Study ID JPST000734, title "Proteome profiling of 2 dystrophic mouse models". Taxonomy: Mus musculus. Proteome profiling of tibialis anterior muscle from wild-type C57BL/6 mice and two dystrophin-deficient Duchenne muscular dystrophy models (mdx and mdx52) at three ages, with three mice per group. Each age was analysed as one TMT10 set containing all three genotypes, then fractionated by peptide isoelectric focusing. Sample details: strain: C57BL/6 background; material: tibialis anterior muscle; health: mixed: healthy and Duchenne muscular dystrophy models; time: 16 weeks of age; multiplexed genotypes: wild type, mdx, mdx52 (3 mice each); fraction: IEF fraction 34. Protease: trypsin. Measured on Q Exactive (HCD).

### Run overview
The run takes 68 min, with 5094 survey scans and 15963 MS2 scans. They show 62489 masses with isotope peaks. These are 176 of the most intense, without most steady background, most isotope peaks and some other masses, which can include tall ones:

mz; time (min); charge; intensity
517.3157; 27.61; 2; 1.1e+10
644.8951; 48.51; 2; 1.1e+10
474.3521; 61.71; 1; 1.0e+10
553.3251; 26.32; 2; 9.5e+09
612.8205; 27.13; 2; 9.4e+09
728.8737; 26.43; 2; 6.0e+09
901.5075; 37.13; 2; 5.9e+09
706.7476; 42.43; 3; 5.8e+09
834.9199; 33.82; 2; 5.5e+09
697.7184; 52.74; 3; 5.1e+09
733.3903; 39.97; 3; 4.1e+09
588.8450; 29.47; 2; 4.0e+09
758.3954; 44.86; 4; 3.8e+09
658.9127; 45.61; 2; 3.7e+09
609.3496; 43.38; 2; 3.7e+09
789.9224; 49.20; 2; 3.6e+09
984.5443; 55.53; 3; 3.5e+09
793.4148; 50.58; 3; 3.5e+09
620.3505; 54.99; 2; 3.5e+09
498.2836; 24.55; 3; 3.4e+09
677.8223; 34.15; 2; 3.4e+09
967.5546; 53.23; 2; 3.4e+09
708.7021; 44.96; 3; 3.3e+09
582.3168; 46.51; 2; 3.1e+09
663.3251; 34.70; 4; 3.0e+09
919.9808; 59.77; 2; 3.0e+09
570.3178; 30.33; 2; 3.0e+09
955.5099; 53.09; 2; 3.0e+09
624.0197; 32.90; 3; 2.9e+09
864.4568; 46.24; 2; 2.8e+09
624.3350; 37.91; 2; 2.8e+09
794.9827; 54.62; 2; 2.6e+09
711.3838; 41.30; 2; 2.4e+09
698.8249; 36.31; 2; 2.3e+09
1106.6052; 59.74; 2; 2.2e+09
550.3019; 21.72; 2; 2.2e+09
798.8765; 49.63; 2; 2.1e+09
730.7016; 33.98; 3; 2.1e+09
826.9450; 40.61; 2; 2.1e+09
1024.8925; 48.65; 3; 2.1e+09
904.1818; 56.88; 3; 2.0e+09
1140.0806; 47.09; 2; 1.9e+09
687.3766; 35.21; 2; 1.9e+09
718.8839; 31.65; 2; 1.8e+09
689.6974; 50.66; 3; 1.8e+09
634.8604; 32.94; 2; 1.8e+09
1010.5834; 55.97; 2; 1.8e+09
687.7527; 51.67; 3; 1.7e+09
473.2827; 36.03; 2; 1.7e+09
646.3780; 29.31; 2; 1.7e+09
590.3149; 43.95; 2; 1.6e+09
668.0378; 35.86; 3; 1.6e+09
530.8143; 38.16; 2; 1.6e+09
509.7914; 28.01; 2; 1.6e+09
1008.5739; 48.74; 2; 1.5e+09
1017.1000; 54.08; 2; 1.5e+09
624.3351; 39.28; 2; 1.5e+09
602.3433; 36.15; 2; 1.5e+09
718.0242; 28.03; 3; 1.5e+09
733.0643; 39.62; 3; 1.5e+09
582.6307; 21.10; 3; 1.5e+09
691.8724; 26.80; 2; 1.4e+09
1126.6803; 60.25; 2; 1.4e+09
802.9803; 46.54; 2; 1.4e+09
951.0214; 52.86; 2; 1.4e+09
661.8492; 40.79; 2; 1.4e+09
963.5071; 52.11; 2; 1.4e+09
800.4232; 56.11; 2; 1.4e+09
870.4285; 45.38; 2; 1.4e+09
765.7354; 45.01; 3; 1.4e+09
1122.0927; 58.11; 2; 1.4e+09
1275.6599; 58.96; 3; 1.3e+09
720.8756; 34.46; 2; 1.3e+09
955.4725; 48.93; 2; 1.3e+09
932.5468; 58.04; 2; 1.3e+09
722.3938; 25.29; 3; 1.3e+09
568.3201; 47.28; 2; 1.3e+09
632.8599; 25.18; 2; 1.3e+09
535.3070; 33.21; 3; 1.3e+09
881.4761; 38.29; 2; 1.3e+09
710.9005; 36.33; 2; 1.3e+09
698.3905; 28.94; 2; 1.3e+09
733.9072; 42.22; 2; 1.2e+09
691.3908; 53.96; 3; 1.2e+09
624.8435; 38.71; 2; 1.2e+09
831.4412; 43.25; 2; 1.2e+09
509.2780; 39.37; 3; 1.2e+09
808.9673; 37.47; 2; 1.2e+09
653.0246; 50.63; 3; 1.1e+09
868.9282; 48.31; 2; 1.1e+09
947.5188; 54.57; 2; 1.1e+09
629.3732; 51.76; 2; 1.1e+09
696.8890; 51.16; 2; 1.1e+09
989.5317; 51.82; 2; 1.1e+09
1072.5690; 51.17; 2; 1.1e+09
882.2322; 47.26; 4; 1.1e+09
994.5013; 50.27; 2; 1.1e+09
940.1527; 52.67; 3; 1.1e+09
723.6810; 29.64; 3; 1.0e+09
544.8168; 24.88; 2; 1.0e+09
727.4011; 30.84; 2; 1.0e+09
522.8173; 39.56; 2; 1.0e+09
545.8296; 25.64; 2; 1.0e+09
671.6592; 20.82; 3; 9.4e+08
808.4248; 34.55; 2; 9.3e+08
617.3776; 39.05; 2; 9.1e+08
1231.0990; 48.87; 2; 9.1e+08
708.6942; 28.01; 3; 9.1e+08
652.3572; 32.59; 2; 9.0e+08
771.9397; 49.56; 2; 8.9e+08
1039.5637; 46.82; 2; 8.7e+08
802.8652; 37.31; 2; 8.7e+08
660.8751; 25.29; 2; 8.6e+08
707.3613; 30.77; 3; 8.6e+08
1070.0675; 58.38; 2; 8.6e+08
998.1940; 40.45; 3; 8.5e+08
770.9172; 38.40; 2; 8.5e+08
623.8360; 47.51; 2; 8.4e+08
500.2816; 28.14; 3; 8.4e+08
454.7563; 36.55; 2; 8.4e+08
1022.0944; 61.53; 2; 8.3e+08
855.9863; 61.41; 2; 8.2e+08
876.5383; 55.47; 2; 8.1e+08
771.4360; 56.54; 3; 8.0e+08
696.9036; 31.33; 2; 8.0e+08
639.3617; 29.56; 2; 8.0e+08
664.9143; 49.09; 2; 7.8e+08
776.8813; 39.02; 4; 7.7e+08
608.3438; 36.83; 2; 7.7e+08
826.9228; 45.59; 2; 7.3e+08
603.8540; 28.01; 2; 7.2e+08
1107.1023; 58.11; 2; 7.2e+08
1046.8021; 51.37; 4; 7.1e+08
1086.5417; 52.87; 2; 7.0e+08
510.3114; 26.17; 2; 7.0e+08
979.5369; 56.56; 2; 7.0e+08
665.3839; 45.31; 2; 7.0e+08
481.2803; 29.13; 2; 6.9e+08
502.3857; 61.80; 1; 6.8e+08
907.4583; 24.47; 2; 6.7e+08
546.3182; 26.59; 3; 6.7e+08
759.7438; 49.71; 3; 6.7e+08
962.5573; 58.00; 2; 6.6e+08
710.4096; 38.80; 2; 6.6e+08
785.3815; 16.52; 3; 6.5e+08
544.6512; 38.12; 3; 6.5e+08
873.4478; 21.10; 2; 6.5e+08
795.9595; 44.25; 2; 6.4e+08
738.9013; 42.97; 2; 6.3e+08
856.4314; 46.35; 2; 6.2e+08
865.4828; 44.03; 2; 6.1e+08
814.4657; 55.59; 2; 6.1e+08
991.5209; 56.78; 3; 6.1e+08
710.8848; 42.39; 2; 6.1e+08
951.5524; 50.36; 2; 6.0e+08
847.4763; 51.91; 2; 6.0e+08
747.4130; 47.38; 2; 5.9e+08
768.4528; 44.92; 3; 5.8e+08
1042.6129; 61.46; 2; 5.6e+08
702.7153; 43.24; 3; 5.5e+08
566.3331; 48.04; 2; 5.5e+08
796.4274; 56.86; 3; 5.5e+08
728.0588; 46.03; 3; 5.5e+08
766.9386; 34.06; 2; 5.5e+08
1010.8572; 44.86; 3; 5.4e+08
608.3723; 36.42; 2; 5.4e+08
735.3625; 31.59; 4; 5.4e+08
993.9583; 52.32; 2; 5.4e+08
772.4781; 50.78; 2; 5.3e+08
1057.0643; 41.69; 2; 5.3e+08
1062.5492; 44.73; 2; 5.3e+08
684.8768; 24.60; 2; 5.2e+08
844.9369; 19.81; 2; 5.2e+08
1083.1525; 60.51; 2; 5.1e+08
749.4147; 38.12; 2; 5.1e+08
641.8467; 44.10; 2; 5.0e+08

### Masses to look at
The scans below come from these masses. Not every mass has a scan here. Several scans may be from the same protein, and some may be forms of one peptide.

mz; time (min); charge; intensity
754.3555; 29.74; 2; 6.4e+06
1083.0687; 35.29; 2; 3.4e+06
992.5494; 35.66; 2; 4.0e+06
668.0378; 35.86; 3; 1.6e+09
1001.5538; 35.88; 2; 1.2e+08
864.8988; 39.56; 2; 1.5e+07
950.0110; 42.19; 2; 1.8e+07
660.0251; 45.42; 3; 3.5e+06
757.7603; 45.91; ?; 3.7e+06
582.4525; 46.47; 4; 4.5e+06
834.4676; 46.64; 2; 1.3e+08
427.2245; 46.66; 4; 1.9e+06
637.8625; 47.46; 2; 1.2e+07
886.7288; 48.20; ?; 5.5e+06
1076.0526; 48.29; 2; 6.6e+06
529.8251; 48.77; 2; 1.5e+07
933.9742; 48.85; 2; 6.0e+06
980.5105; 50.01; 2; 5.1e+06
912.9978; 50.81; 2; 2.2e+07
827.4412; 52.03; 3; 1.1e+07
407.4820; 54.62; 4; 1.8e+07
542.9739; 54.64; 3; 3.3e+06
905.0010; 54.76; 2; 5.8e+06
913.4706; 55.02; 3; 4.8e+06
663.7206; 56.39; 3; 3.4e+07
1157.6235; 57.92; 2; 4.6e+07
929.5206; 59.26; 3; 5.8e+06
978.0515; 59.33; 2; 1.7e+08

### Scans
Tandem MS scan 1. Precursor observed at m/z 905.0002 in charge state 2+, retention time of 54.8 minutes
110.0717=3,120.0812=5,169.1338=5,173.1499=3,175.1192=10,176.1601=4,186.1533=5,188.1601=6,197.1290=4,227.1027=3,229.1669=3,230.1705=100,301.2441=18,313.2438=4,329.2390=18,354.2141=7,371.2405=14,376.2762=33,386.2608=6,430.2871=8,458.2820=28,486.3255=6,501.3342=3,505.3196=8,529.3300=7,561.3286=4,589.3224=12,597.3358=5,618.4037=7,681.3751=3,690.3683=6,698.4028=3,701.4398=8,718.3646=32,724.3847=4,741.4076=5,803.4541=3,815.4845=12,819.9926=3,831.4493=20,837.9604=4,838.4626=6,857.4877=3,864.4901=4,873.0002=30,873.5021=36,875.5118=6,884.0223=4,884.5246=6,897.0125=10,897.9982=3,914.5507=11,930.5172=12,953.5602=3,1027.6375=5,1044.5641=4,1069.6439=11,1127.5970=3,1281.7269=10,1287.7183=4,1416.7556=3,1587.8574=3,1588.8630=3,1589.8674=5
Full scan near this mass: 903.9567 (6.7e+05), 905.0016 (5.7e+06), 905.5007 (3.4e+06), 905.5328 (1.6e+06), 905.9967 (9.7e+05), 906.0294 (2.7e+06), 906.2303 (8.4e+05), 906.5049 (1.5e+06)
Fragment matches:
376.2762,y1 +K[+229.1629]
505.3196,y2 +E
618.4037,y3 +L
329.2390,b1 +[+229.1629]-V
458.2820,b2 +E
589.3224,b3 +M
718.3646,b4 +E
831.4493,b5 +I
930.5172,b6 +V
1044.5641,b7 +N
701.4398,y4-CH4SO
815.4845,y5-CH4SO
914.5507,y6-CH4SO
1027.6375,y7-CH4SO
1287.7183,y9-CH4SO
1416.7556,y10-CH4SO
1127.5970,b8-CH4SO
301.2441,a1
430.2871,a2
561.3286,a3
690.3683,a4
803.4541,a5
873.0002,p-CH4SO++
230.1705,tag ion
873.5021,p-CH4SO++ iso1
Proposed sequence: [+229.1629]-VEMEIVNM[+15.9949]LEK[+229.1629]
Assignment confidence: 99%

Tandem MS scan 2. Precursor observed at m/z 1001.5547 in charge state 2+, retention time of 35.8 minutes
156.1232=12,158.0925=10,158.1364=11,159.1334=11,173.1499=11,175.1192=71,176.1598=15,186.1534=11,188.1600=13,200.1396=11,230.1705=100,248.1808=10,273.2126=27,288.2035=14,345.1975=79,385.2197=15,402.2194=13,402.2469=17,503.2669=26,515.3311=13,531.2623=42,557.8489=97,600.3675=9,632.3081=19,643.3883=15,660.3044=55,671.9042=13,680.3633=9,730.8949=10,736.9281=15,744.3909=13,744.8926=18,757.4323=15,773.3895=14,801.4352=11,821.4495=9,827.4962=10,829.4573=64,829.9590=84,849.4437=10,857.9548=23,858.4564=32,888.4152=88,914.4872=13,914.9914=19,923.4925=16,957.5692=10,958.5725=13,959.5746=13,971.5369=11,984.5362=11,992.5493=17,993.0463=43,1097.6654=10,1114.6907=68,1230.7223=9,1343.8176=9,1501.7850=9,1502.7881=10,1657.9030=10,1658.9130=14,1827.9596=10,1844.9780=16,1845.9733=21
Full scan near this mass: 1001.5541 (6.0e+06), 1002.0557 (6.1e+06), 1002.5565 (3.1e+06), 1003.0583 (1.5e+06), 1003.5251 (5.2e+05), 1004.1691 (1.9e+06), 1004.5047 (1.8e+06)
Fragment matches:
175.1192,y1 +R
288.2035,y2 +I
402.2469,y3 +N
515.3311,y4 +I
643.3883,y5 +Q
757.4323,y6 +N
1114.6907,y7 +K[+229.1629]
557.8489,y7++
671.9042,y9++ +ID
1657.9030,y12 +GEE
829.4573,y12++
345.1975,b1 +[+229.1629]-D
402.2194,b2 +G
531.2623,b3 +E
660.3044,b4 +E
773.3895,b5 +I
888.4152,b6 +D
680.3633,b8++ +K[+229.1629]N
744.3909,b9++ +Q
857.9548,b11++ +IN
158.0925,y1-NH3
385.2197,y3-NH3
1097.6654,y7-NH3
849.4437,b11-NH3++
503.2669,a3
632.3081,a4
992.5493,p-H2O++
993.0463,p-NH3++
600.3675,internal K[+229.1629]NQ
230.1705,tag ion
744.8926,b9++ iso1
829.9590,y12++ iso1
858.4564,b11++ iso1
1658.9130,y12 iso1
Proposed sequence: [+229.1629]-DGEEIDK[+229.1629]NQINIR
Assignment confidence: 99%

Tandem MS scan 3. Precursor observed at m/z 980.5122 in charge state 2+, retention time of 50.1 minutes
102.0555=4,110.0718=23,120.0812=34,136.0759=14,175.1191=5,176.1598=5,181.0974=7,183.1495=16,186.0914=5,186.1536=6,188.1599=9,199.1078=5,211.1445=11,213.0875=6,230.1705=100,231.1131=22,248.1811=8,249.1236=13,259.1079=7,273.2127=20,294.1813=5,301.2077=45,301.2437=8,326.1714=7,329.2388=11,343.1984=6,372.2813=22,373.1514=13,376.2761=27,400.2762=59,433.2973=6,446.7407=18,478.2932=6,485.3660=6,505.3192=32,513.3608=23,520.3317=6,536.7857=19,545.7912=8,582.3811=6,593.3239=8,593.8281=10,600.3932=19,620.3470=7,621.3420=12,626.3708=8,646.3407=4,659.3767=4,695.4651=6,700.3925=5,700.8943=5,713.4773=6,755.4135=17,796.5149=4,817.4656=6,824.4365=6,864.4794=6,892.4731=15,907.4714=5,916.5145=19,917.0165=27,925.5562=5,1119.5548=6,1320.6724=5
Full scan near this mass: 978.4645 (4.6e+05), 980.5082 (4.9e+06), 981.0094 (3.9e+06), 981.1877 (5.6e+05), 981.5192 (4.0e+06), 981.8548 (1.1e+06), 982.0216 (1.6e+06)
Fragment matches:
376.2761,y1 +K[+229.1629]
505.3192,y2 +E
620.3470,y3 +D
824.4365,y5 +GF
301.2077,b1 +[+229.1629]-A
400.2762,b2 +V
513.3608,b3 +I
600.3932,b4 +S
713.4773,b5 +L
907.4714,y6-CH4SO
582.3811,b4-H2O
695.4651,b5-H2O
796.5149,b6-CH4SO
925.5562,b7-CH4SO
273.2127,a1
372.2813,a2
485.3660,a3
102.0555,immonium E
120.0812,immonium F
230.1705,tag ion
Proposed sequence: [+229.1629]-AVISLM[+15.9949]EM[+15.9949]GFDEK[+229.1629]
Assignment confidence: 99%

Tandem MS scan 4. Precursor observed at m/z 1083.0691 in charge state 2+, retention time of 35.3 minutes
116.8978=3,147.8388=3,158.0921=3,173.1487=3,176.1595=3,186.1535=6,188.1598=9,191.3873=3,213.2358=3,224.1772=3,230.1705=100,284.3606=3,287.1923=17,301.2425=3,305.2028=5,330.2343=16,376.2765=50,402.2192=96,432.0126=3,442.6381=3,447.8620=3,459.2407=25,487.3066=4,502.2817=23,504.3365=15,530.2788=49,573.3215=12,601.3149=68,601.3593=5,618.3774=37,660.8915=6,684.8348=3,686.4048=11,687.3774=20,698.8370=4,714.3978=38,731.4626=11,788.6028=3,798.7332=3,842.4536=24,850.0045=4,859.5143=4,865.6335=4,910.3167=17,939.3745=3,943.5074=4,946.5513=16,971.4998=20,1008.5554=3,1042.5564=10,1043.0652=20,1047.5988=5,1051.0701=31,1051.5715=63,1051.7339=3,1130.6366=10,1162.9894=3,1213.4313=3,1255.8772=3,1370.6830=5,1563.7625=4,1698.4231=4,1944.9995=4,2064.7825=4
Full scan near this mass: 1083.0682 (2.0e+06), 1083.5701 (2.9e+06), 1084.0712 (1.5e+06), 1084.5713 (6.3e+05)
Fragment matches:
376.2765,y1 +K[+229.1629]
504.3365,y2 +Q
618.3774,y3 +N
731.4626,y4 +I
859.5143,y5 +Q
946.5513,y6 +S
1047.5988,y7 +T
287.1923,b1 +[+229.1629]-G
402.2192,b2 +D
459.2407,b3 +G
530.2788,b4 +A
601.3149,b5 +A
714.3978,b6 +L
842.4536,b7 +Q
971.4998,b8 +E
487.3066,y2-NH3
1130.6366,y8-CH4SO
1370.6830,b12-CH4SO
502.2817,a4
573.3215,a5
686.4048,a6
943.5074,a8
1051.0701,p-CH4SO++
230.1705,tag ion
1051.5715,p-CH4SO++ iso1
Proposed sequence: [+229.1629]-GDGAALQEM[+15.9949]TSQINQK[+229.1629]
Assignment confidence: 99%

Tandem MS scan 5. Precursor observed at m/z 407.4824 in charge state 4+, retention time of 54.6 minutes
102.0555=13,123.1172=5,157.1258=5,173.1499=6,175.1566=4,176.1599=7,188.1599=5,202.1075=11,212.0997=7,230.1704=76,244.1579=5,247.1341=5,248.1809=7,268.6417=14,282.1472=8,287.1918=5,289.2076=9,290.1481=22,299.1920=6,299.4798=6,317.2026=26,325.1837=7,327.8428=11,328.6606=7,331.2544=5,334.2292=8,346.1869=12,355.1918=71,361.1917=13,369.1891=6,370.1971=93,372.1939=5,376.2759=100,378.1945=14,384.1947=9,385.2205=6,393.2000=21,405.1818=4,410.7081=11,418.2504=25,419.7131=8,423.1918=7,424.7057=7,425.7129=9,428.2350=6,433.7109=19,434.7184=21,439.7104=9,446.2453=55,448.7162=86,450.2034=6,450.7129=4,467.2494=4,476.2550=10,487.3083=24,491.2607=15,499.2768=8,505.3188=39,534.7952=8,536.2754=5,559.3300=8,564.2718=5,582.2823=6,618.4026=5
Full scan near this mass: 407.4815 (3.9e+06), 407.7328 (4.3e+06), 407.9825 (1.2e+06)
Fragment matches:
376.2759,y1 +K[+229.1629]
505.3188,y2 +E
618.4026,y3 +L
499.2768,y6++ +VE[+37.9469]I
534.7952,y7++ +A
317.2026,b1 +[+229.1629]-S
446.2453,b2 +E
559.3300,b3 +L
487.3083,y2-H2O
244.1579,y2-H2O++
428.2350,b2-H2O
289.2076,a1
418.2504,a2
102.0555,immonium E
230.1704,tag ion
Proposed sequence: [+229.1629]-SELAVEILEK[+229.1629] with a calcium ion in place of two protons (+37.947 Da); the site is not settled
Assignment confidence: 90%

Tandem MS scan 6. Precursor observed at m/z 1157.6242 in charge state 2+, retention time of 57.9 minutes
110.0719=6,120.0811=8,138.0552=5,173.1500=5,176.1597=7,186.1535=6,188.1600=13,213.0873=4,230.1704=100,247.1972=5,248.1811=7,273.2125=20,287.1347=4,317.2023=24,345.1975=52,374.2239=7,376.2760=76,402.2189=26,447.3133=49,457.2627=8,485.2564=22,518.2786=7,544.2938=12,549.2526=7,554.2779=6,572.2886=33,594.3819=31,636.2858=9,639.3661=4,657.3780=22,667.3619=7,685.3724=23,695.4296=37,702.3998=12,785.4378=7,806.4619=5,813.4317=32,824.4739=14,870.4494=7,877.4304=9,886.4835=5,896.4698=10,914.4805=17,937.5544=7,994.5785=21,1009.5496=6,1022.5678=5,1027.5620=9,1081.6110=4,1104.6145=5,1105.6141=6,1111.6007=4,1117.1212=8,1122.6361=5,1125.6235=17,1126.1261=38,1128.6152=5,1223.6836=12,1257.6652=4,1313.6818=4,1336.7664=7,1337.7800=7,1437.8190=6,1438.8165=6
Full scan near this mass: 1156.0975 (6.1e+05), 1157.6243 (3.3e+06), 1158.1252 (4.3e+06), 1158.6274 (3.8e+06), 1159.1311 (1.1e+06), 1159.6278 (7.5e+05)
Fragment matches:
376.2760,y1 +K[+229.1629]
447.3133,y2 +A
594.3819,y3 +F
695.4296,y4 +T
824.4739,y5 +E
937.5544,y6 +L
994.5785,y7 +G
1122.6361,y8 +Q
1223.6836,y9 +T
1336.7664,y10 +L
1437.8190,y11 +T
345.1975,b1 +[+229.1629]-D
402.2189,b2 +G
549.2526,b3 +M[+15.9949]
636.2858,b4 +S
877.4304,b6 +LQ
806.4619,y5-H2O
1105.6141,y8-NH3
485.2564,b3-CH4SO
572.2886,b4-CH4SO
685.3724,b5-CH4SO
813.4317,b6-CH4SO
914.4805,b7-CH4SO
1027.5620,b8-CH4SO
1128.6152,b9-CH4SO
317.2023,a1
374.2239,a2
1125.6235,p-CH4SO++
287.1347,internal TQG
120.0811,immonium F
230.1704,tag ion
1126.1261,p-CH4SO++ iso1
1337.7800,y10 iso1
1438.8165,y11 iso1
Proposed sequence: [+229.1629]-DGM[+15.9949]SLQTLTQGLETFAK[+229.1629]
Assignment confidence: 99%

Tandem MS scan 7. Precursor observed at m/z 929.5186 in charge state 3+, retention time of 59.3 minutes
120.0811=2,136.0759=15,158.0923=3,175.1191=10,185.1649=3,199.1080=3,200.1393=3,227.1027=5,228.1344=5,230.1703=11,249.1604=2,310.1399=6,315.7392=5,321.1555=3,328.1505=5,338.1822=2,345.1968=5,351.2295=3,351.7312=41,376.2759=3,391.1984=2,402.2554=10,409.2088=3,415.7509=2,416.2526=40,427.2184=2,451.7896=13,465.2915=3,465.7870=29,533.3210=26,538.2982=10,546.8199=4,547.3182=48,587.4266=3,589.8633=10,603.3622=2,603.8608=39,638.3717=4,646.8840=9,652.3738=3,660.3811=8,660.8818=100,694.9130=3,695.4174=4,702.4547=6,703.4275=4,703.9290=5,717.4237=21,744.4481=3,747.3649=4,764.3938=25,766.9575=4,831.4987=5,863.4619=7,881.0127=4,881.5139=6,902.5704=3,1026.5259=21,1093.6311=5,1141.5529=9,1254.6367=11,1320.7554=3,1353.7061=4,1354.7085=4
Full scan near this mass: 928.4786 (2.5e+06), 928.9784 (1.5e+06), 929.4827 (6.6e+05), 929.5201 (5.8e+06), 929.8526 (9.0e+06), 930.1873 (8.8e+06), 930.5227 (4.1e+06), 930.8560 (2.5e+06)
Fragment matches:
175.1191,y1 +R
338.1822,y2 +Y
538.2982,y4 +TV
764.3938,y6 +PE
863.4619,y7 +V
1026.5259,y8 +Y
1141.5529,y9 +D
1254.6367,y10 +L
1353.7061,y11 +V
587.4266,b1 +[+229.1629]-K[+229.1629]
702.4547,b2 +D
351.7312,b2++
831.4987,b3 +E
416.2526,b3++
465.7870,b4++ +V
1093.6311,b5 +Y
547.3182,b5++
603.8608,b6++ +L
1320.7554,b7 +N
660.8818,b7++
717.4237,b8++ +L
766.9575,b9++ +V
881.0127,b11++ +LD
158.0923,y1-NH3
321.1555,y2-NH3
747.3649,y6-NH3
652.3738,b7-NH3++
199.1080,internal PE-CO
200.1393,internal LN-CO
227.1027,internal PE
228.1344,internal LN
310.1399,internal PET-H2O
328.1505,internal PET
391.1984,internal YLN
427.2184,internal VPET
136.0759,immonium Y
230.1703,tag ion
881.5139,b11++ iso1
1354.7085,y11 iso1
Proposed sequence: [+229.1629]-K[+229.1629]DEVYLNLVLDYVPETVYR
Assignment confidence: 99%

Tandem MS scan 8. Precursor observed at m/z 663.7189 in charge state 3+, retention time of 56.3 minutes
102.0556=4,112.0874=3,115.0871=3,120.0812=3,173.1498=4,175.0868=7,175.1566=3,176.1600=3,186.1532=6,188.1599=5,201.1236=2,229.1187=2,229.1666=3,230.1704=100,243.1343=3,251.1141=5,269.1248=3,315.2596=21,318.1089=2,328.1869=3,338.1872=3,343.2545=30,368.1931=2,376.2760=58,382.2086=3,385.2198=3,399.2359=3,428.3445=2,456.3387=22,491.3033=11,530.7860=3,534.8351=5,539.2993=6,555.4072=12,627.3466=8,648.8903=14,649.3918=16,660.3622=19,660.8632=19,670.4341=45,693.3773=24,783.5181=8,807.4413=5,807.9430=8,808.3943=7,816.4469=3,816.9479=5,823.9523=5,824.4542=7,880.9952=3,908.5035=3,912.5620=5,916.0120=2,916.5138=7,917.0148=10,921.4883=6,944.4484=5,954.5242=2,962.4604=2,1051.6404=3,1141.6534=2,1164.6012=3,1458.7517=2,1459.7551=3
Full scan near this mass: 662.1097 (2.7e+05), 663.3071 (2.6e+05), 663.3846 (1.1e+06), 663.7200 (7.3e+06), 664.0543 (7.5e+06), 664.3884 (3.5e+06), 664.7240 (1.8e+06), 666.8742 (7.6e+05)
Fragment matches:
376.2760,y1 +K[+229.1629]
491.3033,y2 +D
693.3773,y3 +W[+15.9949]
921.4883,y5 +LD
539.2993,y6++ +R
660.3622,y8++ +LE
823.9523,y11++ +LVD
343.2545,b1 +[+229.1629]-I
456.3387,b2 +L
555.4072,b3 +V
670.4341,b4 +D
783.5181,b5 +L
912.5620,b6 +E
534.8351,b7++ +R
648.8903,b9++ +LD
807.4413,b11++ +W[+15.9949]D
338.1872,y3-H2O++
530.7860,y6-NH3++
1051.6404,b7-NH3
315.2596,a1
428.3445,a2
201.1236,internal DL-CO
229.1187,internal DL
243.1343,internal LE
318.1089,internal DW[+15.9949]
328.1869,internal LVD
385.2198,internal RLD
399.2359,internal LER
102.0556,immonium E
112.0874,immonium R-NH3
230.1704,tag ion
649.3918,b9++ iso1
660.8632,y8++ iso1
807.9430,b11++ iso1
824.4542,y11++ iso1
Proposed sequence: [+229.1629]-ILVDLERLDW[+15.9949]DK[+229.1629]
Assignment confidence: 90%

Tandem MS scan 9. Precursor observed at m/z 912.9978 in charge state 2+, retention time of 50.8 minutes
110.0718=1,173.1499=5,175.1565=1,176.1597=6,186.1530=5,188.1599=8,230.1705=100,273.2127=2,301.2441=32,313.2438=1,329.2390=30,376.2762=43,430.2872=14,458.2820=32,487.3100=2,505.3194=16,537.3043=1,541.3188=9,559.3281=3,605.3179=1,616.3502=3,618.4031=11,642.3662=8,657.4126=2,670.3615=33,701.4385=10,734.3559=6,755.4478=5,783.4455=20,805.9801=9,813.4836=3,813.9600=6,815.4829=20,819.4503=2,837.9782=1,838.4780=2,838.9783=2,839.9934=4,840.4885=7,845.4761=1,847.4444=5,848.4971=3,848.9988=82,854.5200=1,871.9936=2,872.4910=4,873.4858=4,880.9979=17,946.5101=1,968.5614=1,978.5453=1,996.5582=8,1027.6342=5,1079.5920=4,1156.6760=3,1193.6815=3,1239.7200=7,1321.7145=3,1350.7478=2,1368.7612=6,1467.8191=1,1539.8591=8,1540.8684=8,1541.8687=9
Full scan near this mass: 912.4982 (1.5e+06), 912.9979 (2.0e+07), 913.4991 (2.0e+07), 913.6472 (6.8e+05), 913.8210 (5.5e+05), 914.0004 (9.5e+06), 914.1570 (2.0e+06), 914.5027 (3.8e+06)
Compared with scan 1, this peptide measures about 16.00 Da heavier. The peaks in common include scan 1's b1, b2, y1, y2 and y3. Shifted by that mass: that scan's b3 to 605.3179, b4 to 734.3559, b5 to 847.4444, b6 to 946.5101.
Fragment matches:
376.2762,y1 +K[+229.1629]
505.3194,y2 +E
618.4031,y3 +L
978.5453,y6 +VNM[+15.9949]
329.2390,b1 +[+229.1629]-V
458.2820,b2 +E
605.3179,b3 +M[+15.9949]
734.3559,b4 +E
847.4444,b5 +I
946.5101,b6 +V
487.3100,y2-H2O
701.4385,y4-CH4SO
815.4829,y5-CH4SO
1027.6342,y7-CH4SO
1156.6760,y8-CH4SO
541.3188,b3-CH4SO
670.3615,b4-CH4SO
783.4455,b5-CH4SO
996.5582,b7-CH4SO
301.2441,a1
430.2872,a2
819.4503,a5
880.9979,p-CH4SO++
230.1705,tag ion
Proposed sequence: [+229.1629]-VEM[+15.9949]EIVNM[+15.9949]LEK[+229.1629]
Assignment confidence: 99%

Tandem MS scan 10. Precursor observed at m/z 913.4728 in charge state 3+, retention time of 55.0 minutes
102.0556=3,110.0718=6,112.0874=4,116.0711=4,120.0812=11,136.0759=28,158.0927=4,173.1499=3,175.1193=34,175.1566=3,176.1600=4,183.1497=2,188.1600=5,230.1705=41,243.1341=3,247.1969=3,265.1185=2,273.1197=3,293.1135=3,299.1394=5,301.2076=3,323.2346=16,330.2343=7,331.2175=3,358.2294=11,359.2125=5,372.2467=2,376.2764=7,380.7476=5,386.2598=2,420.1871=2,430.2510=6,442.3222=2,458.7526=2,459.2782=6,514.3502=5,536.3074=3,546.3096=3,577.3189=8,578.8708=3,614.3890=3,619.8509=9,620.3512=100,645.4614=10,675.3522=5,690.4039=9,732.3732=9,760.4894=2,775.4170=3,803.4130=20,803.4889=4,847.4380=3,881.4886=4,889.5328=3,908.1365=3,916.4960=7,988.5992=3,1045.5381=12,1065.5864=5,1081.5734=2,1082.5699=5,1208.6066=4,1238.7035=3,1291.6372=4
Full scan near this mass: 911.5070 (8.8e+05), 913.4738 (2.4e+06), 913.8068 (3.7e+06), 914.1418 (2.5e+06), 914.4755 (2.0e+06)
Fragment matches:
175.1193,y1 +R
645.4614,y3 +LK[+229.1629]
323.2346,y3++
760.4894,y4 +D
380.7476,y4++
889.5328,y5 +E
988.5992,y6 +V
1238.7035,y8 +SY
619.8509,y8++
847.4380,y11++ +YYE
358.2294,b1 +[+229.1629]-Q
459.2782,b2 +T
546.3096,b3 +S
675.3522,b4 +E
732.3732,b5 +G
803.4130,b6 +A
916.4960,b7 +I
1045.5381,b8 +E
1208.6066,b9 +Y
158.0927,y1-NH3
330.2343,a1
775.4170,a6
243.1341,internal IE
265.1185,internal EY-CO
293.1135,internal EY
102.0556,immonium E
112.0874,immonium R-NH3
136.0759,immonium Y
230.1705,tag ion
Proposed sequence: [+229.1629]-QTSEGAIEYYESYVEDLK[+229.1629]R
Assignment confidence: 99%

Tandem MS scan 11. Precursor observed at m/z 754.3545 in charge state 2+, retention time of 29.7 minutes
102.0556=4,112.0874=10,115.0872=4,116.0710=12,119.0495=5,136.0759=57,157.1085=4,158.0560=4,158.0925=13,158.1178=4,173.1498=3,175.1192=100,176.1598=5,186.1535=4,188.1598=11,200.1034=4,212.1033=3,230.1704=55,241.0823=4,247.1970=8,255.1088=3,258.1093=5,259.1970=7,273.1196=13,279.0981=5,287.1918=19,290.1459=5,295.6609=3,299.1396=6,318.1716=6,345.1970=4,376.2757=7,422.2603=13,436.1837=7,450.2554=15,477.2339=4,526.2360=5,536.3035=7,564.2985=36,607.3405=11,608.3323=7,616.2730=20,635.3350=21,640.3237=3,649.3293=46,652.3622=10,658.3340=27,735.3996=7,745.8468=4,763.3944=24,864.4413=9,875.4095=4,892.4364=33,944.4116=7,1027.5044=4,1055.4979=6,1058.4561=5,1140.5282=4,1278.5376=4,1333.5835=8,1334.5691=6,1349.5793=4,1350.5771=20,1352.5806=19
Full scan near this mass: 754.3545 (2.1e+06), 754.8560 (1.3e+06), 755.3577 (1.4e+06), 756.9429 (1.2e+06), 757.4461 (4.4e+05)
Fragment matches:
175.1192,y1 +R
290.1459,y2 +D
616.2730,y4 +YY
944.4116,y7 +AQE
1058.4561,y8 +N
287.1918,b1 +[+229.1629]-G
450.2554,b2 +Y
564.2985,b3 +N
635.3350,b4 +A
763.3944,b5 +Q
892.4364,b6 +E
1055.4979,b7 +Y
1333.5835,b9 +YD
157.1085,y1-H2O
158.0925,y1-NH3
273.1196,y2-NH3
436.1837,y3-NH3
875.4095,b6-NH3
259.1970,a1
422.2603,a2
536.3035,a3
607.3405,a4
735.3996,a5
864.4413,a6
1027.5044,a7
745.8468,p-NH3++
200.1034,internal AQ
258.1093,internal QE
279.0981,internal YD
102.0556,immonium E
112.0874,immonium R-NH3
136.0759,immonium Y
230.1704,tag ion
Proposed sequence: [+229.1629]-GYNAQEYYDR
Assignment confidence: 99%

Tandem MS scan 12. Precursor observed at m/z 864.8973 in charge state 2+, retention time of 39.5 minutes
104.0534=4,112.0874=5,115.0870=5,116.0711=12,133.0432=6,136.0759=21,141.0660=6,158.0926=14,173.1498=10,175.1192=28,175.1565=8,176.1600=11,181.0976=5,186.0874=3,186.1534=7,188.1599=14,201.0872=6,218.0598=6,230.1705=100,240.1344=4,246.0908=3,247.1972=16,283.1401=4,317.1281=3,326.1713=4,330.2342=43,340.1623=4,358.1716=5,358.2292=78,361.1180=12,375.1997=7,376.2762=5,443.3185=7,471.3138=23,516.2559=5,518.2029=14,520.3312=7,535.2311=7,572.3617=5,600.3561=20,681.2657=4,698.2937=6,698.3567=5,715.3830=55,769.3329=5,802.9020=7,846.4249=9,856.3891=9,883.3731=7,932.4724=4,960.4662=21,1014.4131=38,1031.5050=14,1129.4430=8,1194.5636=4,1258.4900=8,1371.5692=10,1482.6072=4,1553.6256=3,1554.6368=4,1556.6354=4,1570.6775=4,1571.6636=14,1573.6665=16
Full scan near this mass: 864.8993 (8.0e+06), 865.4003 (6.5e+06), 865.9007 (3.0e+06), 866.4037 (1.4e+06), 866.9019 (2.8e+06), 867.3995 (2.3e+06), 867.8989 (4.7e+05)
Fragment matches:
175.1192,y1 +R
375.1997,y3 +GE[+14.0157]
535.2311,y4 +C[+57.0215]
698.2937,y5 +Y
769.3329,y6 +A
883.3731,y7 +N
1014.4131,y8 +M
1129.4430,y9 +D
1258.4900,y10 +E
1371.5692,y11 +L
358.2292,b1 +[+229.1629]-Q
471.3138,b2 +L
600.3561,b3 +E
715.3830,b4 +D
846.4249,b5 +M
960.4662,b6 +N
1031.5050,b7 +A
1194.5636,b8 +Y
158.0926,y1-NH3
358.1716,y3-NH3
518.2029,y4-NH3
681.2657,y5-NH3
698.3567,b4-NH3
330.2342,a1
443.3185,a2
572.3617,a3
932.4724,a6
856.3891,p-NH3++
186.0874,internal NA
201.0872,internal GE[+14.0157]
218.0598,internal C[+57.0215]G
246.0908,internal MN
317.1281,internal MNA
361.1180,internal DMN
104.0534,immonium M
112.0874,immonium R-NH3
133.0432,immonium C(cam)
136.0759,immonium Y
230.1705,tag ion
Proposed sequence: [+229.1629]-QLEDMNAYC[+57.0215]GE[+14.0157]R
Assignment confidence: 90%

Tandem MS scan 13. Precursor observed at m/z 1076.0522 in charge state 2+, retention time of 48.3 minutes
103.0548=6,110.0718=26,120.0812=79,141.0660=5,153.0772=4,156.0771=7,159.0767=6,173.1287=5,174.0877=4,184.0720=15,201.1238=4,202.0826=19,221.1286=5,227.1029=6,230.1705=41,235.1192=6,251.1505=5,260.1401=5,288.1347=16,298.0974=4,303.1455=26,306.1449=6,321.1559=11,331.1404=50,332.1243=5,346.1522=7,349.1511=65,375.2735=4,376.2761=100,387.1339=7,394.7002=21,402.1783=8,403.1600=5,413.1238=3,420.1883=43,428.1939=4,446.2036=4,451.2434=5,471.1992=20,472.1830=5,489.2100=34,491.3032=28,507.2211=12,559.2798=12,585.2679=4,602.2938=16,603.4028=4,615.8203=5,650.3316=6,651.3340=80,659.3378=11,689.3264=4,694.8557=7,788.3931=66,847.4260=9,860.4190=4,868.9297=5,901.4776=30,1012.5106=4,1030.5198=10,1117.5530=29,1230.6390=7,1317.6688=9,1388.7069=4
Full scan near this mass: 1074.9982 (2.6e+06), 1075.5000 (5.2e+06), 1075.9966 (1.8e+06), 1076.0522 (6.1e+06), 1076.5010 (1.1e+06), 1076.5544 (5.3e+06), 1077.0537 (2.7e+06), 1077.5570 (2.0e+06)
Fragment matches:
376.2761,y1 +K[+229.1629]
491.3032,y2 +D
651.3340,y3 +C[+57.0215]
788.3931,y4 +H
901.4776,y5 +L
1030.5198,y6 +E
1117.5530,y7 +S
559.2798,y7++
1230.6390,y8 +L
615.8203,y8++
1317.6688,y9 +S
659.3378,y9++
1388.7069,y10 +A
694.8557,y10++
847.4260,y13++ +GTF
1012.5106,y6-H2O
650.3316,y9-H2O++
141.0660,internal GT-H2O
159.0767,internal GT
173.1287,internal SL-CO
201.1238,internal SL
251.1505,internal LH
288.1347,internal GTF-H2O
298.0974,internal HC[+57.0215]
306.1449,internal GTF
413.1238,internal HC[+57.0215]D
110.0718,immonium H
120.0812,immonium F
230.1705,tag ion
Proposed sequence: [+229.1629]-K[+100.0160]GTFASLSELHC[+57.0215]DK[+229.1629]
Assignment confidence: 90%

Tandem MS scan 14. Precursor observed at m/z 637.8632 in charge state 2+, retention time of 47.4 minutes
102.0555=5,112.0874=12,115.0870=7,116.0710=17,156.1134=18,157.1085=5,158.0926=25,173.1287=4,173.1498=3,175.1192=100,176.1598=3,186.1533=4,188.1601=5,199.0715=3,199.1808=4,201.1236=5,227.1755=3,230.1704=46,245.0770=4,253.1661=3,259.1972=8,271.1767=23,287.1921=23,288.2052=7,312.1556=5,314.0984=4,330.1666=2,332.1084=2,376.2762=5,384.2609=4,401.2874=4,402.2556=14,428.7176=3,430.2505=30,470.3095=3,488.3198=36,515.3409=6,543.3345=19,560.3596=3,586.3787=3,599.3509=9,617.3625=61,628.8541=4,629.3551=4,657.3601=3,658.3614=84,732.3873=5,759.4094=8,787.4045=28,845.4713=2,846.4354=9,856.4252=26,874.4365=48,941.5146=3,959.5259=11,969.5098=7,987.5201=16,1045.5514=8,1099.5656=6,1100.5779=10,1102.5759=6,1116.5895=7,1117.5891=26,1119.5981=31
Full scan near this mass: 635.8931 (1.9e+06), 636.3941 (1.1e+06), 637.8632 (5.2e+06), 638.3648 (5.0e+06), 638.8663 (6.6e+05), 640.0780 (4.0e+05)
Fragment matches:
175.1192,y1 +R
288.2052,y2 +L
401.2874,y3 +L
488.3198,y4 +S
617.3625,y5 +E
732.3873,y6 +D
845.4713,y7 +L
287.1921,b1 +[+229.1629]-G
430.2505,b2 +E[+14.0157]
543.3345,b3 +L
658.3614,b4 +D
787.4045,b5 +E
874.4365,b6 +S
987.5201,b7 +L
157.1085,y1-H2O
158.0926,y1-NH3
271.1767,y2-NH3
384.2609,y3-NH3
470.3095,y4-H2O
599.3509,y5-H2O
856.4252,b6-H2O
969.5098,b7-H2O
259.1972,a1
402.2556,a2
515.3409,a3
759.4094,a5
959.5259,a7
628.8541,p-H2O++
629.3551,p-NH3++
173.1287,internal SL-CO
199.1808,internal LL-CO
201.1236,internal SL
227.1755,internal LL
245.0770,internal DE
312.1556,internal ESL-H2O
314.0984,internal DES-H2O
330.1666,internal ESL
332.1084,internal DES
102.0555,immonium E
112.0874,immonium R-NH3
230.1704,tag ion
Proposed sequence: [+229.1629]-GE[+14.0157]LDESLLR
Assignment confidence: 90%

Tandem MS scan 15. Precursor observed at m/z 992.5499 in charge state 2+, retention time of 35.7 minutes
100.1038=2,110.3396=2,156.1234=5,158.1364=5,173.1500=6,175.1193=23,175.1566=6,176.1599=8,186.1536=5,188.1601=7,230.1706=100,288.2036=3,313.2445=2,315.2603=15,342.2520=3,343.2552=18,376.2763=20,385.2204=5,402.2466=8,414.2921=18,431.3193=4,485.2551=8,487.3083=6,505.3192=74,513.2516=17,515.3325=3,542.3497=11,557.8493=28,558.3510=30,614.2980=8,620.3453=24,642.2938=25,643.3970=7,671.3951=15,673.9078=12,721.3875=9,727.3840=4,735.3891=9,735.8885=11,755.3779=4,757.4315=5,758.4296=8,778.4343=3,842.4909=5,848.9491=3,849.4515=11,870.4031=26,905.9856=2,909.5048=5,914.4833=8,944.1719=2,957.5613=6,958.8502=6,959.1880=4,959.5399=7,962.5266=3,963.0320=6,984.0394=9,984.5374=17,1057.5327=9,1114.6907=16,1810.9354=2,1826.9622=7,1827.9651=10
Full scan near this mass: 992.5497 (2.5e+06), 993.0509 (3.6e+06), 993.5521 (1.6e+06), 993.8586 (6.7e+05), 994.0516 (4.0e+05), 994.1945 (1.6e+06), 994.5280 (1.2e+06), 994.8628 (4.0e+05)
Against scan 2, this peptide measures about 18.01 Da lighter. Shared peaks include scan 2's y1, y2, y3, y4, y6, y7 and y7++. Shifted by that mass, divided by the ion's charge: that scan's b3 to 513.2516, b4 to 642.2938, b5 to 755.3779, b6 to 870.4031, b9++ to 735.3891.
Fragment matches:
175.1193,y1 +R
288.2036,y2 +I
402.2466,y3 +N
515.3325,y4 +I
757.4315,y6 +NQ
1114.6907,y7 +K[+229.1629]
557.8493,y7++
513.2516,b3 +[+229.1629]-D[-18.0106]GE
642.2938,b4 +E
755.3779,b5 +I
870.4031,b6 +D
735.3891,b9++ +K[+229.1629]NQ
848.9491,b11++ +IN
385.2204,y3-NH3
485.2551,a3
614.2980,a4
727.3840,a5
984.0394,p-NH3++
230.1706,tag ion
558.3510,y7++ iso1
735.8885,b9++ iso1
984.5374,p-NH3++ iso1
Proposed sequence: [+229.1629]-D[-18.0106]GEEIDK[+229.1629]NQINIR
Assignment confidence: 75%
Other possibilities: [+229.1629]-DGE[-18.0106]EIDK[+229.1629]NQINIR 10%

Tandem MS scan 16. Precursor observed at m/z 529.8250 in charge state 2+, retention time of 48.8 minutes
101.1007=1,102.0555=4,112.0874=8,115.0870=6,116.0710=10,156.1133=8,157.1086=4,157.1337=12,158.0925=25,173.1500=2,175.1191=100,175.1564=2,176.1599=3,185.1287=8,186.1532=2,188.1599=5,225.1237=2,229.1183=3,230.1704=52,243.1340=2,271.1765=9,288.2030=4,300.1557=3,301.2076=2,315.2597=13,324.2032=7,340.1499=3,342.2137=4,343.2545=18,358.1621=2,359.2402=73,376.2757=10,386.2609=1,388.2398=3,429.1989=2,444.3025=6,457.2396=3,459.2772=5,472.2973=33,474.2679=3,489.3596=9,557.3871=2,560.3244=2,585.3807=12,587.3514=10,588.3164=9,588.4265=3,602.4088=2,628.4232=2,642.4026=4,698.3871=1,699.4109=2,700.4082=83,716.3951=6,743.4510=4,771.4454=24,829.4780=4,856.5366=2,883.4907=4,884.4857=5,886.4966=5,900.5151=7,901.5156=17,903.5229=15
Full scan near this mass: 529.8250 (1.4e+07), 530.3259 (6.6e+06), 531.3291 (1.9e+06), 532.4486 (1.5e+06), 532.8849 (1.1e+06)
Fragment matches:
175.1191,y1 +R
288.2030,y2 +L
359.2402,y3 +A
474.2679,y4 +D
587.3514,y5 +L
716.3951,y6 +E
343.2545,b1 +[+229.1629]-L
472.2973,b2 +E
585.3807,b3 +L
700.4082,b4 +D
771.4454,b5 +A
157.1086,y1-H2O
158.0925,y1-NH3
271.1765,y2-NH3
342.2137,y3-NH3
457.2396,y4-NH3
698.3871,y6-H2O
315.2597,a1
444.3025,a2
557.3871,a3
743.4510,a5
157.1337,internal AL-CO
185.1287,internal AL
225.1237,internal EL-H2O
229.1183,internal LD
243.1340,internal EL
300.1557,internal LDA
340.1499,internal ELD-H2O
358.1621,internal ELD
429.1989,internal ELDA
102.0555,immonium E
112.0874,immonium R-NH3
230.1704,tag ion
Proposed sequence: [+229.1629]-LELDALR
Assignment confidence: 99%

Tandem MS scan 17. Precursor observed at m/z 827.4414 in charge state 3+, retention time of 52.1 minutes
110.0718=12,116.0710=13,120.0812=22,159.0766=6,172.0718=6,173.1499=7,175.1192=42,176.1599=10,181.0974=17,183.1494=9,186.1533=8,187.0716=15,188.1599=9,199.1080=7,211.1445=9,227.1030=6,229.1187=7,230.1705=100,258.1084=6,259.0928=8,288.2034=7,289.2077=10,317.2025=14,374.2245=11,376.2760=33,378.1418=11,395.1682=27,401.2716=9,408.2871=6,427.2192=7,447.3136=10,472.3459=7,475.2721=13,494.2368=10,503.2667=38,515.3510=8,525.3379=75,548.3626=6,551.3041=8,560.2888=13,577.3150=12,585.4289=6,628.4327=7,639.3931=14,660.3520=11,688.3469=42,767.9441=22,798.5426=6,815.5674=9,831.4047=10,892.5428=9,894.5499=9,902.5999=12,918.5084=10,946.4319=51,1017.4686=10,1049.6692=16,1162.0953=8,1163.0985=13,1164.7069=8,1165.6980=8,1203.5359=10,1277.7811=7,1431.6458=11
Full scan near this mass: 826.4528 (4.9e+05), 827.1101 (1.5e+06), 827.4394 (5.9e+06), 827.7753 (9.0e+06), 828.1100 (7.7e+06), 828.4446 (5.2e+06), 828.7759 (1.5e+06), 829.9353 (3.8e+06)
Fragment matches:
175.1192,y1 +R
815.5674,y5
408.2871,y5++
902.5999,y6 +S
1049.6692,y7 +F
525.3379,y7++
1277.7811,y9 +LD
639.3931,y9++
767.9441,y12++ +AGE
317.2025,b1 +[+229.1629]-S
374.2245,b2 +G
503.2667,b3 +E
560.2888,b4 +G
688.3469,b5 +Q
831.4047,b6 +E[+14.0157]
946.4319,b7 +D
1017.4686,b8 +A
1203.5359,b10 +GE
1431.6458,b12 +LD
515.3510,y2-NH3
628.4327,y3-NH3
798.5426,y5-NH3
289.2077,a1
475.2721,a3
660.3520,a5
159.0766,internal GE-CO
187.0716,internal GE
229.1187,internal LD
258.1084,internal AGE
259.0928,internal E[+14.0157]D
120.0812,immonium F
230.1705,tag ion
Proposed sequence: [+229.1629]-SGEGQE[+14.0157]DAGELDFSGLLK[+229.1629]R
Assignment confidence: 90%

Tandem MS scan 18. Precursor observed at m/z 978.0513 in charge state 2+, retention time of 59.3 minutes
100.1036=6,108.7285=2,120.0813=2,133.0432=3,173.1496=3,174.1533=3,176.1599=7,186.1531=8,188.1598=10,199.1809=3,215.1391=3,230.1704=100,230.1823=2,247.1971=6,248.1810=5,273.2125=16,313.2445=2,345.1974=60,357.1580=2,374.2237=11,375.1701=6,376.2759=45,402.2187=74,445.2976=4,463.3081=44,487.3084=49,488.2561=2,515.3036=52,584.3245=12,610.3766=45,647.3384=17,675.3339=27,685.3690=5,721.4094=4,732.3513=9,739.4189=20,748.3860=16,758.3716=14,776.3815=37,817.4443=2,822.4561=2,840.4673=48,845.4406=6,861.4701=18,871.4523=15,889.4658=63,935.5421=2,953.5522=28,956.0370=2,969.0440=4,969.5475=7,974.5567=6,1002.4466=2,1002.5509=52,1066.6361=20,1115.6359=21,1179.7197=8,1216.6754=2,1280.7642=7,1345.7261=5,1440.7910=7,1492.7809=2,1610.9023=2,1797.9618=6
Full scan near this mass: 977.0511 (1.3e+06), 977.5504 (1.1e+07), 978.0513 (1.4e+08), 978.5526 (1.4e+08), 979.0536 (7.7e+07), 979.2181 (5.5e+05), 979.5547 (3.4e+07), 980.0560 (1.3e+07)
Fragment matches:
376.2759,y1 +K[+229.1629]
463.3081,y2 +S
610.3766,y3 +F
739.4189,y4 +E
840.4673,y5 +T
953.5522,y6 +I
1066.6361,y7 +L
1179.7197,y8 +L
1280.7642,y9 +T
1440.7910,y10 +C[+57.0215]
1610.9023,y12 +GI
345.1974,b1 +[+229.1629]-D
402.2187,b2 +G
515.3036,b3 +I
675.3339,b4 +C[+57.0215]
776.3815,b5 +T
889.4658,b6 +L
1002.5509,b7 +L
1115.6359,b8 +I
1216.6754,b9 +T
1345.7261,b10 +E
1492.7809,b11 +F
445.2976,y2-H2O
721.4094,y4-H2O
822.4561,y5-H2O
935.5421,y6-H2O
758.3716,b5-H2O
871.4523,b6-H2O
374.2237,a2
487.3084,a3
647.3384,a4
748.3860,a5
861.4701,a6
974.5567,a7
969.0440,p-H2O++
215.1391,internal TL
357.1580,internal IC[+57.0215]T-H2O
375.1701,internal IC[+57.0215]T
488.2561,internal IC[+57.0215]TL
120.0813,immonium F
133.0432,immonium C(cam)
230.1704,tag ion
969.5475,p-H2O++ iso1
Proposed sequence: [+229.1629]-DGIC[+57.0215]TLLITEFSK[+229.1629]
Assignment confidence: 99%

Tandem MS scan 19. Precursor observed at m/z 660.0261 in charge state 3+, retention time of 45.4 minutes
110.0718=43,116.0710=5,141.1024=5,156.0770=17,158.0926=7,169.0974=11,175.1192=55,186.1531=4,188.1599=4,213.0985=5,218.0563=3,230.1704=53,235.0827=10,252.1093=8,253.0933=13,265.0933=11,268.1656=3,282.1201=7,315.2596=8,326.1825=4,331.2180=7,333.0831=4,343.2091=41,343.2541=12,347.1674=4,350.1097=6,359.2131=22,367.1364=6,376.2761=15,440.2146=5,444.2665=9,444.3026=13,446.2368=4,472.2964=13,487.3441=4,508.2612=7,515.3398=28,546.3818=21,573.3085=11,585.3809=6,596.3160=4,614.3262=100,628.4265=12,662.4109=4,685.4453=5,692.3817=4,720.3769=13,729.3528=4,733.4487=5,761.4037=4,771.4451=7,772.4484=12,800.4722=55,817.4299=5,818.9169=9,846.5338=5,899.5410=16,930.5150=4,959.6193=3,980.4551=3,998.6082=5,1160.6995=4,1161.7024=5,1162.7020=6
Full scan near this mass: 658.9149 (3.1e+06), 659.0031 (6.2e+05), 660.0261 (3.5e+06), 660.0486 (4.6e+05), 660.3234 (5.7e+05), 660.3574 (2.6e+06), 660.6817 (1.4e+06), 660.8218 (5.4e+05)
Fragment matches:
175.1192,y1 +R
347.1674,y3 +GD
446.2368,y4 +V
614.3262,y6 +PA
729.3528,y7 +D
980.4551,y9 +NH
343.2541,b1 +[+229.1629]-I
444.3026,b2 +T
515.3398,b3 +A
628.4265,b4 +I
685.4453,b5 +G
800.4722,b6 +D
899.5410,b7 +V
998.6082,b8 +V
158.0926,y1-NH3
596.3160,y6-H2O
315.2596,a1
487.3441,a3
141.1024,internal PA-CO
169.0974,internal PA
252.1093,internal NH
253.0933,internal HD
268.1656,internal PAV
367.1364,internal NHD
440.2146,internal PAVGD
110.0718,immonium H
230.1704,tag ion
Proposed sequence: [+229.1629]-ITAIGDVVNHDPAVGDR
Assignment confidence: 99%

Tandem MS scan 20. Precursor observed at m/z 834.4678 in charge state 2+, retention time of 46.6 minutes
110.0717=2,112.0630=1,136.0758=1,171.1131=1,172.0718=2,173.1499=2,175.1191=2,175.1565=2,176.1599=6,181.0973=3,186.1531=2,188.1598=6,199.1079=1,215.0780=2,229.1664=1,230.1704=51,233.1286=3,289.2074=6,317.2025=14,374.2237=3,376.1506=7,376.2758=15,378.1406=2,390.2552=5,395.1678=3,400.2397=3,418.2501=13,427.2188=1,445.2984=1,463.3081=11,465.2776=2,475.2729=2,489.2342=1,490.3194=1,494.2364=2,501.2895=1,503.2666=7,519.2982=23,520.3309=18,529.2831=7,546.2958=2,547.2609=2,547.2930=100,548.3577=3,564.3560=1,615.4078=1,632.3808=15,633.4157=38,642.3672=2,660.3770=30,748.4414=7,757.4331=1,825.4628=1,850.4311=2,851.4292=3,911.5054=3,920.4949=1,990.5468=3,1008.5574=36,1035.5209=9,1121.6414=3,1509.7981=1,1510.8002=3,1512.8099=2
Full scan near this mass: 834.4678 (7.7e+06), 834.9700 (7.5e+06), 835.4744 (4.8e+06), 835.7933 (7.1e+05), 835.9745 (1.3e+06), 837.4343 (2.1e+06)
Fragment matches:
376.2758,y1 +K[+229.1629]
463.3081,y2 +S
520.3309,y3 +G
633.4157,y4 +L
748.4414,y5 +D
911.5054,y6 +Y
1008.5574,y7 +P
1121.6414,y8 +I
317.2025,b1 +[+229.1629]-S
418.2501,b2 +T
547.2930,b3 +E
660.3770,b4 +I
757.4331,b5 +P
920.4949,b6 +Y
1035.5209,b7 +D
445.2984,y2-H2O
615.4078,y4-H2O
990.5468,y7-H2O
400.2397,b2-H2O
529.2831,b3-H2O
642.3672,b4-H2O
289.2074,a1
390.2552,a2
519.2982,a3
632.3808,a4
825.4628,p-H2O++
171.1131,internal LG
376.1506,internal PYD
489.2342,internal IPYD
136.0758,immonium Y
230.1704,tag ion
Proposed sequence: [+229.1629]-STEIPYDLGSK[+229.1629]
Assignment confidence: 99%

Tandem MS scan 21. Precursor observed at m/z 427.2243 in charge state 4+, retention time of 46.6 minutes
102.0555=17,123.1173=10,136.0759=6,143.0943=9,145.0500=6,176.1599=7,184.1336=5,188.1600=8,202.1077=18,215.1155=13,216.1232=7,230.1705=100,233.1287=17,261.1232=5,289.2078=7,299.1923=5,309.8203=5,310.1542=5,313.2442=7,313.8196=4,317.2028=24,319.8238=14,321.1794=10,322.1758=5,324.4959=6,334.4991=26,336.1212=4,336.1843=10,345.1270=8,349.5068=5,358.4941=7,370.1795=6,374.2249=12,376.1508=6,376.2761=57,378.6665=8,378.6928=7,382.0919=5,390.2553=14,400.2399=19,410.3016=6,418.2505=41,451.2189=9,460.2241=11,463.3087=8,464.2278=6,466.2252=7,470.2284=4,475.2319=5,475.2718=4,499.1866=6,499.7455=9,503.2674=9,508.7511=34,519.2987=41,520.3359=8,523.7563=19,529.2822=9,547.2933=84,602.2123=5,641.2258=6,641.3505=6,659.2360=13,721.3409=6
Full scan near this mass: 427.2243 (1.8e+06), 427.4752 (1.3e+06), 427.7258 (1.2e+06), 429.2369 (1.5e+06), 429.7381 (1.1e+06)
Against scan 20, the neutral mass is about 37.95 Da heavier. Recurring here: that scan's b1, b2, b3, y1 and y2.
Fragment matches:
376.2761,y1 +K[+229.1629]
463.3087,y2 +S
475.2319,y6++
523.7563,y7++ +P
317.2028,b1 +[+229.1629]-S
418.2505,b2 +T
547.2933,b3 +E
466.2252,y6-H2O++
400.2399,b2-H2O
529.2822,b3-H2O
289.2078,a1
390.2553,a2
519.2987,a3
102.0555,immonium E
136.0759,immonium Y
230.1705,tag ion
Proposed sequence: [+229.1629]-STEIPYDLGSK[+229.1629] and a calcium ion in place of two protons (+37.947 Da), position not fixed by the fragments
Assignment confidence: 90%

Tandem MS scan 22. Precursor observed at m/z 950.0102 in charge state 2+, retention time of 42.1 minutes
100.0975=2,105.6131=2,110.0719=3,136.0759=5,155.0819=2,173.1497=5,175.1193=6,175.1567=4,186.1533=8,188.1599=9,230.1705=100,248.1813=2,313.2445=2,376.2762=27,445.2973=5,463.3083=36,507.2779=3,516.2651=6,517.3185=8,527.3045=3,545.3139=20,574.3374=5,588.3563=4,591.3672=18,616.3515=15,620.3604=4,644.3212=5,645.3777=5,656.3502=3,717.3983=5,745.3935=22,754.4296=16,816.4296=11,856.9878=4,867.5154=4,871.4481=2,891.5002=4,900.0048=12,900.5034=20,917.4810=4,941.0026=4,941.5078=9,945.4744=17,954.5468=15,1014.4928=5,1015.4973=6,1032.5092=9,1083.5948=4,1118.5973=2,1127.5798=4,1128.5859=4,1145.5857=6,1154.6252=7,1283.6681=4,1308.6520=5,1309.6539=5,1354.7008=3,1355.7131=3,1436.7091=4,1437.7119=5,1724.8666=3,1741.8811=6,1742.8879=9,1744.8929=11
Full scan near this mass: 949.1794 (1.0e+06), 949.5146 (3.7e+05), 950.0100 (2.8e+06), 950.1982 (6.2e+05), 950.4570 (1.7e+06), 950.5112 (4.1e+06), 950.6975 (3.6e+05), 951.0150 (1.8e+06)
Fragment matches:
376.2762,y1 +K[+229.1629]
463.3083,y2 +S
591.3672,y3 +Q
754.4296,y4 +Y
867.5154,y5 +L
954.5468,y6 +S
1083.5948,y7 +E
1154.6252,y8 +A
1283.6681,y9 +E
1354.7008,y10 +A
545.3139,b2 +[+229.1629]-SK[+100.0160]
616.3515,b3 +A
745.3935,b4 +E
816.4296,b5 +A
945.4744,b6 +E
1032.5092,b7 +S
1145.5857,b8 +L
1308.6520,b9 +Y
1436.7091,b10 +Q
445.2973,y2-H2O
574.3374,y3-NH3
527.3045,b2-H2O
1014.4928,b7-H2O
1127.5798,b8-H2O
517.3185,a2
588.3563,a3
717.3983,a4
917.4810,a6
941.0026,p-H2O++
136.0759,immonium Y
230.1705,tag ion
1015.4973,b7-H2O iso1
1128.5859,b8-H2O iso1
1309.6539,b9 iso1
1355.7131,y10 iso1
1437.7119,b10 iso1
Proposed sequence: [+229.1629]-SK[+100.0160]AEAESLYQSK[+229.1629]
Assignment confidence: 90%

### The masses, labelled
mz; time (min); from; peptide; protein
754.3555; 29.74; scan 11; [+229.1629]-GYNAQEYYDR; Pygm
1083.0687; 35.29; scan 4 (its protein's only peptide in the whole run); [+229.1629]-GDGAALQEM[+15.9949]TSQINQK[+229.1629]; Tsr2 (rests on one peptide)
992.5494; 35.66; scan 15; [+229.1629]-D[-18.0106]GEEIDK[+229.1629]NQINIR (site uncertain); Mybpc1
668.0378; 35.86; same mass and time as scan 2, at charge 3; [+229.1629]-DGEEIDK[+229.1629]NQINIR; Mybpc1
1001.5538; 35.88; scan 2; [+229.1629]-DGEEIDK[+229.1629]NQINIR; Mybpc1
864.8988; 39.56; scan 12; [+229.1629]-QLEDMNAYC[+57.0215]GE[+14.0157]R; Mybpc1
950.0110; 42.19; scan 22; [+229.1629]-SK[+100.0160]AEAESLYQSK[+229.1629]; KRT1 of Homo sapiens (or a close relative), a contaminant
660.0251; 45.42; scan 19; [+229.1629]-ITAIGDVVNHDPAVGDR; Pygm
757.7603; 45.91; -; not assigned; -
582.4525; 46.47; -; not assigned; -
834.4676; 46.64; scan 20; [+229.1629]-STEIPYDLGSK[+229.1629]; Myom3
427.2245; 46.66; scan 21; [+229.1629]-STEIPYDLGSK[+229.1629] + a calcium ion in place of two protons (+37.947 Da) (site open); Myom3
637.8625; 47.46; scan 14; [+229.1629]-GE[+14.0157]LDESLLR; Myom1
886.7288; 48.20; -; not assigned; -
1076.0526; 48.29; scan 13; [+229.1629]-K[+100.0160]GTFASLSELHC[+57.0215]DK[+229.1629]; Hbb-b1 (or a close relative)
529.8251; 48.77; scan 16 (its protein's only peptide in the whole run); [+229.1629]-LELDALR; Maff (or a close relative) (rests on one peptide)
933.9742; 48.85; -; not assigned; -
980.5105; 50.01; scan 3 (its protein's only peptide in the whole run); [+229.1629]-AVISLM[+15.9949]EM[+15.9949]GFDEK[+229.1629]; Ubac1 (rests on one peptide)
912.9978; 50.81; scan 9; [+229.1629]-VEM[+15.9949]EIVNM[+15.9949]LEK[+229.1629]; Tmod1
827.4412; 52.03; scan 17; [+229.1629]-SGEGQE[+14.0157]DAGELDFSGLLK[+229.1629]R; Mybpc1
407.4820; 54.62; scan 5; [+229.1629]-SELAVEILEK[+229.1629] + a calcium ion in place of two protons (+37.947 Da) (site open); Myom1
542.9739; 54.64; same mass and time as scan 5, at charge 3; [+229.1629]-SELAVEILEK[+229.1629] and a calcium ion in place of two protons (+37.947 Da), position not fixed by the fragments; Myom1
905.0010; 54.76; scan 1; [+229.1629]-VEMEIVNM[+15.9949]LEK[+229.1629]; Tmod1
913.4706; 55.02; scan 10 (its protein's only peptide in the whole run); [+229.1629]-QTSEGAIEYYESYVEDLK[+229.1629]R; Parp4 (rests on one peptide)
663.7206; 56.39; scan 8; [+229.1629]-ILVDLERLDW[+15.9949]DK[+229.1629]; Pygm
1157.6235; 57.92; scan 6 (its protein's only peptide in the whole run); [+229.1629]-DGM[+15.9949]SLQTLTQGLETFAK[+229.1629]; Mdp1 (rests on one peptide)
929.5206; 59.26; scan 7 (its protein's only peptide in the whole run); [+229.1629]-K[+229.1629]DEVYLNLVLDYVPETVYR; Gsk3b (rests on one peptide)
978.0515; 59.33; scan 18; [+229.1629]-DGIC[+57.0215]TLLITEFSK[+229.1629]; Myom1

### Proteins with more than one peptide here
- Scans 2, 12, 15 and 17: 3 peptides of Myosin-binding protein C, slow-type (Mybpc1, Q6P6L5). These scans cover residues 179-197, 348-359 and 859-871 of its 1124 residues.
- Scans 5, 14 and 18: 3 peptides of Myomesin-1 (Myom1, Q62234). These scans cover residues 355-363, 1230-1239 and 1390-1402 of its 1667 residues.
- Scans 8, 11 and 19: 3 peptides of Glycogen phosphorylase, muscle form (Pygm, Q9WUB3). These scans cover residues 353-364, 624-640 and 726-735 of its 842 residues.